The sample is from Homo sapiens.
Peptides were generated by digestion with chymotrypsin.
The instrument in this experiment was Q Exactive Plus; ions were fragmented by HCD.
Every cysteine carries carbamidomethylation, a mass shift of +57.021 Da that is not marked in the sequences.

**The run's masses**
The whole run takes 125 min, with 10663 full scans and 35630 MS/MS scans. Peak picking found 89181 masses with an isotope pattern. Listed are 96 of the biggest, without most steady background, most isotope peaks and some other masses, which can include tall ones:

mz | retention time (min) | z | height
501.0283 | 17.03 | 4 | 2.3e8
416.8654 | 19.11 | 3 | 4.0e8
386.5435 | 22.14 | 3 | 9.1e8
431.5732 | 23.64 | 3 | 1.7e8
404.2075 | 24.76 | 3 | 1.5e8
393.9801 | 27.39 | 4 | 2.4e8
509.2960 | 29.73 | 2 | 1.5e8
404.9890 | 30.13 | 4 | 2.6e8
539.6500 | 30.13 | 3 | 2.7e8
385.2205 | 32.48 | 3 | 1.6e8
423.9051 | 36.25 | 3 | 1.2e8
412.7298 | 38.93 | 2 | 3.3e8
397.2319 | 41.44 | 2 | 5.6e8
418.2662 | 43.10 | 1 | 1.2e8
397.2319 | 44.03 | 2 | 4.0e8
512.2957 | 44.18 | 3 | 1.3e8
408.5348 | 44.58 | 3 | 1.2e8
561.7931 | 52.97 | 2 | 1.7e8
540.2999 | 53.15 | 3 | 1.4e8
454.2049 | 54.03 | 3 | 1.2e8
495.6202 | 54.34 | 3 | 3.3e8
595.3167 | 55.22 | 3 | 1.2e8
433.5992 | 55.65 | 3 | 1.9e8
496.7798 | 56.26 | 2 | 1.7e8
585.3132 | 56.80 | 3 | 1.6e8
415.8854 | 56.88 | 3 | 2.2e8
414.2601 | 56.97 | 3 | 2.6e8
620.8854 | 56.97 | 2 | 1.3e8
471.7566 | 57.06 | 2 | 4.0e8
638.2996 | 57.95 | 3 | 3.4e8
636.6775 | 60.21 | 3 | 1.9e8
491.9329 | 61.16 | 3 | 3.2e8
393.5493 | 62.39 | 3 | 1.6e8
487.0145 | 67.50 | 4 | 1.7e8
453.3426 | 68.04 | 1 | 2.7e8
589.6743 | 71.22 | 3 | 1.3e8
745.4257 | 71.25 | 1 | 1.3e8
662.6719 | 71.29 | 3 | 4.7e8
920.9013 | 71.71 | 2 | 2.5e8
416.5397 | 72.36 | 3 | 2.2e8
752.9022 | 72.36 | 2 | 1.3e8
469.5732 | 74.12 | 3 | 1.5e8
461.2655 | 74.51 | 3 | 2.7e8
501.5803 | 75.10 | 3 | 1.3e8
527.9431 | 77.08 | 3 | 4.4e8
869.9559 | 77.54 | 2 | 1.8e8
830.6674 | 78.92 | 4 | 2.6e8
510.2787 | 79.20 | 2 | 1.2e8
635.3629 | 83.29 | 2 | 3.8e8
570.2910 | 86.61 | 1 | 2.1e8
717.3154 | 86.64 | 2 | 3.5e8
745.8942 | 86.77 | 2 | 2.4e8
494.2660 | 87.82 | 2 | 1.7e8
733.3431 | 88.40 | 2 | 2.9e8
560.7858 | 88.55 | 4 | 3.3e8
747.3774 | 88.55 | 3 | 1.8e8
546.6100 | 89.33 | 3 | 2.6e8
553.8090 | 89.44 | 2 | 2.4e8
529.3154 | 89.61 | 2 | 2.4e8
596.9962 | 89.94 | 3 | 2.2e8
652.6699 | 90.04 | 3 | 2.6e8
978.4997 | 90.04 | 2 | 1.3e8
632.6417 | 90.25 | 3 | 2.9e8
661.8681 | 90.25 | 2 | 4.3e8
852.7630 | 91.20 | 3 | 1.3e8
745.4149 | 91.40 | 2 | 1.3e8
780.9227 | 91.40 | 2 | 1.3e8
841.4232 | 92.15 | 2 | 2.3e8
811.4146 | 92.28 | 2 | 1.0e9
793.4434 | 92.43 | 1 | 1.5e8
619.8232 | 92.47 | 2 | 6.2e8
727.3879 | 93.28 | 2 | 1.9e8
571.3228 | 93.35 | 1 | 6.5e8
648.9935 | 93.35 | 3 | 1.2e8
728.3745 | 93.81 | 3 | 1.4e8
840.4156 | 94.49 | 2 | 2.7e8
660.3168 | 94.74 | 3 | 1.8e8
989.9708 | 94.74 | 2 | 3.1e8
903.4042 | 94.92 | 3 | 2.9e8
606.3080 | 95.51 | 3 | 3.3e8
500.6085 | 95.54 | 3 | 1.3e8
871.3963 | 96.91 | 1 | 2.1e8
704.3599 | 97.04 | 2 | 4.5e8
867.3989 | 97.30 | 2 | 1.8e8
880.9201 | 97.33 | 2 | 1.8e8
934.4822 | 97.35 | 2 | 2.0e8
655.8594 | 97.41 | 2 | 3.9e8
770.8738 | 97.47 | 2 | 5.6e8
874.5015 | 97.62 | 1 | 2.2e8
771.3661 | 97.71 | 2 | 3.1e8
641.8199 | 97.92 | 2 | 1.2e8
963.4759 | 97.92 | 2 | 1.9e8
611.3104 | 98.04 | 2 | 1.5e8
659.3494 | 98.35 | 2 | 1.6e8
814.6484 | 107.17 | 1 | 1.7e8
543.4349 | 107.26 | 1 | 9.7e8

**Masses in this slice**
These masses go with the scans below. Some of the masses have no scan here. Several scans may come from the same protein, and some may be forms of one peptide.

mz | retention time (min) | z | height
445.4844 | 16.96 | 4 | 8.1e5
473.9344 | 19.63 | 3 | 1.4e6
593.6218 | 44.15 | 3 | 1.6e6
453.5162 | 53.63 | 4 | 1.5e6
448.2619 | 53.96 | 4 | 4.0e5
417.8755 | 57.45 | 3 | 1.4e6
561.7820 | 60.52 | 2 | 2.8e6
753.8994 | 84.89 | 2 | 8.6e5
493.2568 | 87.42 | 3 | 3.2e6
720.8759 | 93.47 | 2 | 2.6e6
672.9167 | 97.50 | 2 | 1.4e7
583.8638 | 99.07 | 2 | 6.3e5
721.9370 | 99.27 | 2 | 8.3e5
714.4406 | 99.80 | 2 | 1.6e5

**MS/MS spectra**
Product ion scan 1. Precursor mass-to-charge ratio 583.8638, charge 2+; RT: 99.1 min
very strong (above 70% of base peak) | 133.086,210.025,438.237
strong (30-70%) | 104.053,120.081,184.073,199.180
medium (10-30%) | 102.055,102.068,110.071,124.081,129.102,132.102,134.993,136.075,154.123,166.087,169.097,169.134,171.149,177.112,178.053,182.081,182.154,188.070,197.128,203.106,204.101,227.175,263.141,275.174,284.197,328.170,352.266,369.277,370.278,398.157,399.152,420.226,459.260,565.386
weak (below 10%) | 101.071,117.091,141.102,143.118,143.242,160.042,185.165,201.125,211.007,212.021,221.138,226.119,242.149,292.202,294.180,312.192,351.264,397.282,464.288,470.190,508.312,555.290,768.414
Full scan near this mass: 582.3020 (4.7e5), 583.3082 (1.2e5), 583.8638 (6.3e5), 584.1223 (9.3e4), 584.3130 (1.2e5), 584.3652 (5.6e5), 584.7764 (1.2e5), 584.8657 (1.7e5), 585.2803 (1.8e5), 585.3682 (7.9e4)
Ranking:
1. LIGLPTIPVML: 0.90
Source protein: E3 ubiquitin-protein ligase MARCHF5 (MARCHF5, Q9NX47)
Peak identities:
| m/z | ion |
|---|---|
| 104.053 | immonium M |
| 199.180 | a2+ |
| 263.141 | y2+ |
| 132.102 | y1+ |
| 284.197 | b3+ |
| 459.260 | y4+ |
| 227.175 | b2+ |
| 397.282 | b4+ |

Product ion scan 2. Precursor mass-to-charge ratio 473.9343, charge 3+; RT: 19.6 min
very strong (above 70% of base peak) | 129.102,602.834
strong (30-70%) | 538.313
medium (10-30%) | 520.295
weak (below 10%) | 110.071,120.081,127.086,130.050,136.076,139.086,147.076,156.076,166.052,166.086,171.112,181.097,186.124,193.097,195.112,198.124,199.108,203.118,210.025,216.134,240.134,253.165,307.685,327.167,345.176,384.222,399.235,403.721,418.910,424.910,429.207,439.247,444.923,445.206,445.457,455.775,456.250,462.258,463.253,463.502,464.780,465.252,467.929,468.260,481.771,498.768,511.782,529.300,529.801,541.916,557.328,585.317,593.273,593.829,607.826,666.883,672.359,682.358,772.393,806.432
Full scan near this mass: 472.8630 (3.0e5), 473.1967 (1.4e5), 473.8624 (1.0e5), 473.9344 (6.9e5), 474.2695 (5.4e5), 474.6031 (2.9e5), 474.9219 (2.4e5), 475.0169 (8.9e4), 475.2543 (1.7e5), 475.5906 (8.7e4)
Ranking:
1. SKEIRPVCRKF: 0.99
Source protein: Spliceosome RNA helicase DDX39B (DDX39B, Q13838)
Peak identities:
| m/z | ion |
|---|---|
| 602.834 | y9++ |
| 538.313 | y8++ |
| 593.829 | y9-H2O++ |
| 216.134 | b2+ |
| 444.923 | y10+++ |
| 468.260 | precursor-NH3+++ |
| 806.432 | y6+ |
| 666.883 | y10++ |
| 529.801 | y8-NH3++ |
| 467.929 | precursor-H2O+++ |
| 120.081 | immonium F |
| 481.771 | y7++ |
| 198.124 | b2-H2O+ |
| 199.108 | b2-NH3+ |
| 345.176 | b3+ |
| 399.235 | int. EIR |
| 166.086 | y1+ |
| 327.167 | b3-H2O+ |
| 307.685 | b5++ |
| 403.721 | y6++ |

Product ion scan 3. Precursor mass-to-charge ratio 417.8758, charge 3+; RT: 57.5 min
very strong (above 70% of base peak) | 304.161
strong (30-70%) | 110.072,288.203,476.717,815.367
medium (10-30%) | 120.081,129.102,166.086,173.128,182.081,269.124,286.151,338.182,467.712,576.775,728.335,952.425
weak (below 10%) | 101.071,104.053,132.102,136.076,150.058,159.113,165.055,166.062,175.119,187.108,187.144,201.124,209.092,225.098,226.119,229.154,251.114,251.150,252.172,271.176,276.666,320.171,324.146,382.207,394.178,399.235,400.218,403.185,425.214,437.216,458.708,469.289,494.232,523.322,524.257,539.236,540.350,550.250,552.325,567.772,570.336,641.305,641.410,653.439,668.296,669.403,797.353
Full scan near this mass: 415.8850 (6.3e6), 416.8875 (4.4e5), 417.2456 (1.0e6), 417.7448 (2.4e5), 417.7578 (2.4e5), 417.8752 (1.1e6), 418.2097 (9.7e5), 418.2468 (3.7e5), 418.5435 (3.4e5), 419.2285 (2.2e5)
Ranking:
1. VSIHSSGFRDF: 0.99
Source protein: Spliceosome RNA helicase DDX39B (DDX39B, Q13838) (or a close relative)
Peak identities:
| m/z | ion |
|---|---|
| 476.717 | y8++ |
| 815.367 | y7+ |
| 110.072 | immonium H |
| 120.081 | immonium F |
| 467.712 | y8-H2O++ |
| 728.335 | y6+ |
| 166.086 | y1+ |
| 576.775 | y10++ |
| 173.128 | int. SI-CO |
| 338.182 | int. SIH |
| 952.425 | y8+ |
| 320.171 | int. SIH-H2O |
| 225.098 | int. HS |
| 641.305 | y5+ |
| 567.772 | y10-H2O++ |
| 159.113 | a2+ |
| 251.150 | int. IH |
| 201.124 | int. SI |
| 187.108 | b2+ |
| 524.257 | y9-H2O++ |
| 797.353 | y7-H2O+ |
| 425.214 | int. SIHS |
| 437.216 | y3+ |

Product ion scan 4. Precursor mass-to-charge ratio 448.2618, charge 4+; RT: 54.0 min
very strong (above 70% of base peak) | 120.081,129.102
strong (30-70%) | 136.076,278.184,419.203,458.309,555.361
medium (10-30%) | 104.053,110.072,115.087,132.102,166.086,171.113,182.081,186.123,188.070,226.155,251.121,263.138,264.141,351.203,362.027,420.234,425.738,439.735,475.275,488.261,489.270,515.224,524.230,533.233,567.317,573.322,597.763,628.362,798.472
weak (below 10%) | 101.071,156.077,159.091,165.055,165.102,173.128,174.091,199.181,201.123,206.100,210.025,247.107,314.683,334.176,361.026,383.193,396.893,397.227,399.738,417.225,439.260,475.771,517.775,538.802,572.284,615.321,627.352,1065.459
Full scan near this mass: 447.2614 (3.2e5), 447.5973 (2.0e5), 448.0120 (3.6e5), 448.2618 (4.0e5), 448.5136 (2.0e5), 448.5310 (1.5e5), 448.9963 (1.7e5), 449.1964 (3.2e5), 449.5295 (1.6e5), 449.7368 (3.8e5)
Ranking:
1. KKNCPHIVVGTPGRIL selected as M+1: 0.99
Source protein: Spliceosome RNA helicase DDX39B (DDX39B, Q13838)
Peak identities:
| m/z | ion |
|---|---|
| 129.102 | b2++ |
| 555.361 | y5+ |
| 278.184 | y5++ |
| 458.309 | y4+ |
| 110.072 | immonium H |
| 489.270 | b8++ |
| 439.735 | b7++ |
| 132.102 | y1+ |
| 186.123 | b3++ |
| 567.317 | b10++ |
| 383.193 | b6++ |
| 538.802 | b9++ |

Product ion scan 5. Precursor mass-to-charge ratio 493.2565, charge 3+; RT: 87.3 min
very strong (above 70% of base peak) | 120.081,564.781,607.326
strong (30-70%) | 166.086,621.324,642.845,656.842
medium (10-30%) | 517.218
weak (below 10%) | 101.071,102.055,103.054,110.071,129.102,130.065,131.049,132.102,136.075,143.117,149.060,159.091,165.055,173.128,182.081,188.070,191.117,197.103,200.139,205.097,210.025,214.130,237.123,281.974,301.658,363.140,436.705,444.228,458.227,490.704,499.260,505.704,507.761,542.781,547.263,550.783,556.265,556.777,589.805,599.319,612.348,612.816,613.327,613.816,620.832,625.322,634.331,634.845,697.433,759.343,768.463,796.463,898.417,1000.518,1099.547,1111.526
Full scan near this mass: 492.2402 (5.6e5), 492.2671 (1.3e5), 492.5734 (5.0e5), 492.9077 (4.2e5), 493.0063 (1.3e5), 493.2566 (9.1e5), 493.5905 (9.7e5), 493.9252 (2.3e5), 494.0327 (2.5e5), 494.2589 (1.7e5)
Ranking:
1. GRGMDIERVNIAF: 0.99
Source protein: Spliceosome RNA helicase DDX39B (DDX39B, Q13838)
Peak identities:
| m/z | ion |
|---|---|
| 564.781 | b10++ |
| 120.081 | immonium F |
| 166.086 | y1+ |
| 621.324 | b11++ |
| 656.842 | b12++ |
| 517.218 | b5+ |
| 237.123 | y2+ |
| 507.761 | b9++ |
| 458.227 | b8++ |
| 499.260 | int. ERVN |
| 556.265 | b10-NH3++ |
| 197.103 | b2-NH3+ |
| 759.343 | b7+ |
| 1111.526 | b10-NH3+ |
| 898.417 | b8-NH3+ |
| 214.130 | b2+ |
| 102.055 | immonium E |
| 612.816 | b11-NH3++ |

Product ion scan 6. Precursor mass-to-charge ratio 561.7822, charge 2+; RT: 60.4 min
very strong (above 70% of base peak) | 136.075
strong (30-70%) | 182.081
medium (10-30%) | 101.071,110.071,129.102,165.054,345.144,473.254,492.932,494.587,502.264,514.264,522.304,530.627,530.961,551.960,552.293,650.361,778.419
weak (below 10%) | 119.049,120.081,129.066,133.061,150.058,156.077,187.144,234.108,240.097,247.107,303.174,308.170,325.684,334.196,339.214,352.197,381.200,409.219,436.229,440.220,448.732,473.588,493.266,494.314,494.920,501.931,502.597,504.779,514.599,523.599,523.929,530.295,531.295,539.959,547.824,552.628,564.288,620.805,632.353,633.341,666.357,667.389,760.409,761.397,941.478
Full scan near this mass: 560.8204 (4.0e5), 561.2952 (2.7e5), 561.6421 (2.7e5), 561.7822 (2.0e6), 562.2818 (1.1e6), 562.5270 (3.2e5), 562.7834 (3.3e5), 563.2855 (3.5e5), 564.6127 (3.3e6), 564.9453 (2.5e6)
Ranking:
1. TLHGLQQYY: 0.99
Source protein: Spliceosome RNA helicase DDX39B (DDX39B, Q13838) (or a close relative)
Peak identities:
| m/z | ion |
|---|---|
| 136.075 | immonium Y |
| 182.081 | y1+ |
| 778.419 | b7+ |
| 650.361 | b6+ |
| 345.144 | y2+ |
| 110.071 | immonium H |
| 101.071 | immonium Q |
| 522.304 | b5+ |
| 352.197 | b3+ |
| 409.219 | b4+ |
| 381.200 | b7-NH3++ |
| 325.684 | b6++ |
| 761.397 | b7-NH3+ |
| 436.229 | int. HGLQ |
| 187.144 | a2+ |
| 941.478 | b8+ |
| 308.170 | int. LHG |
| 760.409 | b7-H2O+ |
| 632.353 | b6-H2O+ |

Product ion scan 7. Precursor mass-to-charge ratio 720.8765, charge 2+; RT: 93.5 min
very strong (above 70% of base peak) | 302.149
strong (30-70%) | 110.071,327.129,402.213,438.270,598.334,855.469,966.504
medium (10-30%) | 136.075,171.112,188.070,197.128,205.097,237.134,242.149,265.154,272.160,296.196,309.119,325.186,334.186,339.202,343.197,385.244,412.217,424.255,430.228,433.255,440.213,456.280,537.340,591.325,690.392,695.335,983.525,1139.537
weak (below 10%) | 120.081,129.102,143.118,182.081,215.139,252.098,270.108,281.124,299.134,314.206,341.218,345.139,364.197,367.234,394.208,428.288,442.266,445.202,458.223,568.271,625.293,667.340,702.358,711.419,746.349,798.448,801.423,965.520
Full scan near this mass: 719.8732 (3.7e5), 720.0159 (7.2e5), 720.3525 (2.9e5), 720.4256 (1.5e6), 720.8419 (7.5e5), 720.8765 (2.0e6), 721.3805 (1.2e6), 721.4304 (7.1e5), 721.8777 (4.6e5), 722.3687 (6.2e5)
Ranking:
1. EGTGLQGSLPVHVF: 0.99
Source protein: mRNA (2'-O-methyladenosine-N(6)-)-methyltransferase (PCIF1, Q9H4Z3)
Peak identities:
| m/z | ion |
|---|---|
| 598.334 | y5+ |
| 327.129 | b4-H2O+ |
| 855.469 | y8+ |
| 402.213 | y3+ |
| 110.071 | immonium H |
| 966.504 | y9-NH3+ |
| 440.213 | b5-H2O+ |
| 433.255 | int. PVHV |
| 334.186 | int. PVH |
| 430.228 | a5+ |
| 983.525 | y9+ |
| 272.160 | int. TGL |
| 265.154 | y2+ |
| 965.520 | y9-H2O+ |
| 568.271 | b6-H2O+ |
| 270.108 | b3-H2O+ |
| 711.419 | y6+ |
| 345.139 | b4+ |
| 120.081 | immonium F |
| 798.448 | y7+ |
| 458.223 | b5+ |
| 625.293 | b7-H2O+ |

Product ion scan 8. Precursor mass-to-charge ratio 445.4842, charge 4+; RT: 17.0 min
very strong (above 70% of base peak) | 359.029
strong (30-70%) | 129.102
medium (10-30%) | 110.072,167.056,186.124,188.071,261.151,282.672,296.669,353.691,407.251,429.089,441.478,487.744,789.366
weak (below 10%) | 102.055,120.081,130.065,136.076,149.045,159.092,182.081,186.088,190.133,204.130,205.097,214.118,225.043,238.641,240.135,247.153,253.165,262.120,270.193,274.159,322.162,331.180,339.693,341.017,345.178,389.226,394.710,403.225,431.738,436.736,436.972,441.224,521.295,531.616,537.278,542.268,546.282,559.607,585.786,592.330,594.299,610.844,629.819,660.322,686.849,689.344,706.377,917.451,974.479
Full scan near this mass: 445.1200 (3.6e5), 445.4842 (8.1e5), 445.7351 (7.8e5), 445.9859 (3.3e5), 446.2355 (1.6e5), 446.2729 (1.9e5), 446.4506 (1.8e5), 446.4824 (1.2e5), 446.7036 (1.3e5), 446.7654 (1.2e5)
Ranking:
1. LRHNANVGKENRQGW: 0.99
Source protein: Ankyrin repeat domain-containing protein 13D (ANKRD13D, Q6ZTN6)
Peak identities:
| m/z | ion |
|---|---|
| 261.151 | b4++ |
| 407.251 | b3+ |
| 487.744 | y8++ |
| 110.072 | immonium H |
| 353.691 | b6++ |
| 296.669 | b5++ |
| 186.124 | int. GK |
| 441.478 | precursor-NH3++++ M+1 |
| 789.366 | y6+ |
| 521.295 | b4+ |
| 594.299 | y10++ |
| 159.092 | immonium W |
| 660.322 | y5+ |
| 974.479 | y8+ |
| 537.278 | y9++ |
| 441.224 | precursor-NH3++++ |
| 253.165 | b2-NH3+ |
| 270.193 | b2+ |
| 345.178 | b6-NH3++ |
| 706.377 | b6+ |
| 394.710 | b7-NH3++ |
| 186.088 | int. NA |
| 205.097 | y1+ |
| 204.130 | b3++ |
| 262.120 | y2+ |
| 592.330 | b5+ |
| 214.118 | int. NV |
| 585.786 | y10-NH3++ |
| 689.344 | b6-NH3+ |
| 102.055 | immonium E |
| 431.738 | b8++ |
| 629.819 | y11++ |
| 546.282 | y4+ |
| 403.225 | b7++ |
| 917.451 | y7+ |

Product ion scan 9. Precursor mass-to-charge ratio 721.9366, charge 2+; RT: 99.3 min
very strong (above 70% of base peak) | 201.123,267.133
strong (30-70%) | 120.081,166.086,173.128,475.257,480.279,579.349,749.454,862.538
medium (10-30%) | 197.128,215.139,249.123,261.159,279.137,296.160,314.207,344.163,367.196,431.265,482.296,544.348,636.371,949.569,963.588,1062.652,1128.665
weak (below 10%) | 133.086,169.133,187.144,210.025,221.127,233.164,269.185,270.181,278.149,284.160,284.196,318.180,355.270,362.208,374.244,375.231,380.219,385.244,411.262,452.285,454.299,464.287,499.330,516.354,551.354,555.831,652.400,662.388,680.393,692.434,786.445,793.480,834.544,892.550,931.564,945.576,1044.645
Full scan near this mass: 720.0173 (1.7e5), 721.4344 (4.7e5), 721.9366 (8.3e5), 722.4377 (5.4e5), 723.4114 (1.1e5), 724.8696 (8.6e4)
Ranking:
1. FLLIGLPTIPVM(+15.99)L: 0.90
Source protein: E3 ubiquitin-protein ligase MARCHF5 (MARCHF5, Q9NX47)
Peak identities:
| m/z | ion |
|---|---|
| 475.257 | y4+ |
| 120.081 | immonium F |
| 215.139 | y2-CH4SO+ |
| 279.137 | y2+ |
| 261.159 | b2+ |
| 314.207 | y3-CH4SO+ |
| 544.348 | b5+ |
| 374.244 | b3+ |
| 786.445 | y7+ |
| 411.262 | y4-CH4SO+ |
| 233.164 | a2+ |
| 892.550 | y9-CH4SO+ |
| 516.354 | a5+ |

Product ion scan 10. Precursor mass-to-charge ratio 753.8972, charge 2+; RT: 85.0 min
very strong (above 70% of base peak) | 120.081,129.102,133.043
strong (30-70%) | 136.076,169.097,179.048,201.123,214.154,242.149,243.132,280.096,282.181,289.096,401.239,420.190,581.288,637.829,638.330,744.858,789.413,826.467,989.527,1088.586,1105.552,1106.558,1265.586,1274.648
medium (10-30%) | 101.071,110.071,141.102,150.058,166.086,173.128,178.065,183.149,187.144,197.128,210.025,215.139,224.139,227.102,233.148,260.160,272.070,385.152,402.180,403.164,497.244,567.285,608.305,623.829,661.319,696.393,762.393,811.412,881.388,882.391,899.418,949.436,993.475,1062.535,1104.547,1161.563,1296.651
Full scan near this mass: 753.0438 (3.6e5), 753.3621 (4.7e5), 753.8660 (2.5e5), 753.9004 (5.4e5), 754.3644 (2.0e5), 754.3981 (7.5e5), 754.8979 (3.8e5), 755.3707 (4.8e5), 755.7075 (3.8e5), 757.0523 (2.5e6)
Ranking:
1. IPEWREPPTPALT: 0.60
Source protein: mRNA (2'-O-methyladenosine-N(6)-)-methyltransferase (PCIF1, Q9H4Z3), if the peptide is right
Peak identities:
| m/z | ion |
|---|---|
| 1106.558 | b9+ |
| 638.330 | b11++ M+1 |
| 637.829 | b11++ |
| 401.239 | y4+ |
| 1274.648 | b11+ |
| 233.148 | y2+ |
| 215.139 | y2-H2O+ |
| 183.149 | a2+ |
| 696.393 | y7+ |
| 811.412 | b6+ |
| 1296.651 | y11+ |

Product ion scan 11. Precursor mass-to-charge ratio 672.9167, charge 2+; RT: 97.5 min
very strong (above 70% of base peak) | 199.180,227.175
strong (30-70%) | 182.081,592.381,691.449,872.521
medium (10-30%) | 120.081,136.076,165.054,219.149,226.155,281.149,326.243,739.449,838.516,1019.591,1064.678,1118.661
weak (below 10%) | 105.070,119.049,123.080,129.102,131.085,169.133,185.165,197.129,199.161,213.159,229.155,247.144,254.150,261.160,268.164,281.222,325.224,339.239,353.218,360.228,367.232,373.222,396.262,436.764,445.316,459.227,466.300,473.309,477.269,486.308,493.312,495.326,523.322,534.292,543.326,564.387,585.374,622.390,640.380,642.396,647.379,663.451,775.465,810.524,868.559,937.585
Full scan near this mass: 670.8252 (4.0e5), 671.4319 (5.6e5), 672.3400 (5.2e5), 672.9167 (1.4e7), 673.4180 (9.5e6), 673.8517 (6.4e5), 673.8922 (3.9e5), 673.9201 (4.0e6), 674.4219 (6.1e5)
Ranking:
1. LIVFPKLGPVVY: 0.99
Source protein: E3 ubiquitin-protein ligase MARCHF5 (MARCHF5, Q9NX47)
Peak identities:
| m/z | ion |
|---|---|
| 199.180 | a2+ |
| 227.175 | b2+ |
| 872.521 | y8+ |
| 592.381 | int. PKLGPV |
| 182.081 | y1+ |
| 326.243 | b3+ |
| 281.149 | y2+ |
| 1019.591 | y9+ |
| 1118.661 | y10+ |
| 226.155 | int. PK |
| 1064.678 | b10+ |
| 219.149 | int. VF-CO |
| 120.081 | immonium F |
| 136.076 | immonium Y |
| 247.144 | int. VF |
| 339.239 | int. PKL |
| 868.559 | b8+ |
| 213.159 | int. IV |
| 647.379 | y6+ |
| 367.232 | int. LGPV |
| 775.465 | y7+ |
| 353.218 | int. GPVV |
| 396.262 | int. PKLG |
| 473.309 | b4+ |
| 486.308 | int. FPKL |
| 197.129 | int. PV |
| 445.316 | a4+ |
| 477.269 | y4+ |
| 493.312 | int. PKLGP |
| 185.165 | int. IV-CO |
| 254.150 | int. GPV |
| 360.228 | int. IVF |
| 169.133 | int. PV-CO |
| 373.222 | int. FPK |
| 436.764 | y8++ |
| 534.292 | y5+ |
| 268.164 | int. LGP |

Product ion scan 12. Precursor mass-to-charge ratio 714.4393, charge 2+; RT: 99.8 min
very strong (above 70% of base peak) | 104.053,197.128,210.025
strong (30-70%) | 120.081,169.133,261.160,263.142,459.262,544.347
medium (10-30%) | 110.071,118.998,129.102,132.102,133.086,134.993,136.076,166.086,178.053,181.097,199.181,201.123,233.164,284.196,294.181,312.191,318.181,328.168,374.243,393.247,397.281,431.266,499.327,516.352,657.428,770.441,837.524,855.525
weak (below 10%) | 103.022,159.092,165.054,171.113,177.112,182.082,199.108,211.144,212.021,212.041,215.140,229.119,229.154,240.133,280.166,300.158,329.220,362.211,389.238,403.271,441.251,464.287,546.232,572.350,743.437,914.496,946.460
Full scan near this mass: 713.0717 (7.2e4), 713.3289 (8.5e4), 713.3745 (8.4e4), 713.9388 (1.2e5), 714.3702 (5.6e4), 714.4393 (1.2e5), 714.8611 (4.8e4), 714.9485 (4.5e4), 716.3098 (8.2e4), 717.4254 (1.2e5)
Ranking:
1. FLLIGLPTIPVML selected as M+1: 0.99
Source protein: E3 ubiquitin-protein ligase MARCHF5 (MARCHF5, Q9NX47)
Peak identities:
| m/z | ion |
|---|---|
| 104.053 | immonium M |
| 120.081 | immonium F |
| 263.142 | y2+ |
| 459.262 | y4+ |
| 261.160 | b2+ |
| 544.347 | b5+ |
| 132.102 | y1+ |
| 328.168 | int. PVM |
| 233.164 | a2+ |
| 657.428 | b6+ |
| 294.181 | int. LPT-H2O |
| 374.243 | b3+ |
| 516.352 | a5+ |
| 837.524 | b8-H2O+ |
| 312.191 | int. LPT |
| 397.281 | int. LLIG |
| 855.525 | b8+ |
| 284.196 | int. LIG |
| 770.441 | y7+ |
| 441.251 | y4-H2O+ |
| 572.350 | y5+ |
| 362.211 | y3+ |

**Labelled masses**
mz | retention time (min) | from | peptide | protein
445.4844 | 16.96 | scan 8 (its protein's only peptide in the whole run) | LRHNANVGKENRQGW | ANKRD13D (rests on one peptide)
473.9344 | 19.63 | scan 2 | SKEIRPVCRKF | DDX39B
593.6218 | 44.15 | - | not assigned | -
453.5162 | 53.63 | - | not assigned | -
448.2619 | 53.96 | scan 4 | KKNCPHIVVGTPGRIL selected as M+1 | DDX39B
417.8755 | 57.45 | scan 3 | VSIHSSGFRDF | DDX39B (or a close relative)
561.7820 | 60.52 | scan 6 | TLHGLQQYY | DDX39B (or a close relative)
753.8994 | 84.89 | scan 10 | IPEWREPPTPALT (uncertain) | PCIF1, if the peptide is right
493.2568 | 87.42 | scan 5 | GRGMDIERVNIAF | DDX39B
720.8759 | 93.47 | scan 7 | EGTGLQGSLPVHVF | PCIF1
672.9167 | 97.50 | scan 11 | LIVFPKLGPVVY | MARCHF5
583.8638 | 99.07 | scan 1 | LIGLPTIPVML | MARCHF5
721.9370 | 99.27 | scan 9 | FLLIGLPTIPVM(+15.99)L | MARCHF5
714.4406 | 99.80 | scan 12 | FLLIGLPTIPVML selected as M+1 | MARCHF5

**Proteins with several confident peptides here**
- Scans 1, 9, 11 and 12: 3 peptides of E3 ubiquitin-protein ligase MARCHF5 (MARCHF5, Q9NX47). These scans cover residues 73-84 and 141-153 of its 278 residues.
- Scans 2, 3, 4, 5 and 6: 5 peptides of Spliceosome RNA helicase DDX39B (DDX39B, Q13838). These scans cover residues 40-50, 162-177, 232-242, 258-266 and 348-360 of its 428 residues. 2 of the peptides could also come from a close relative.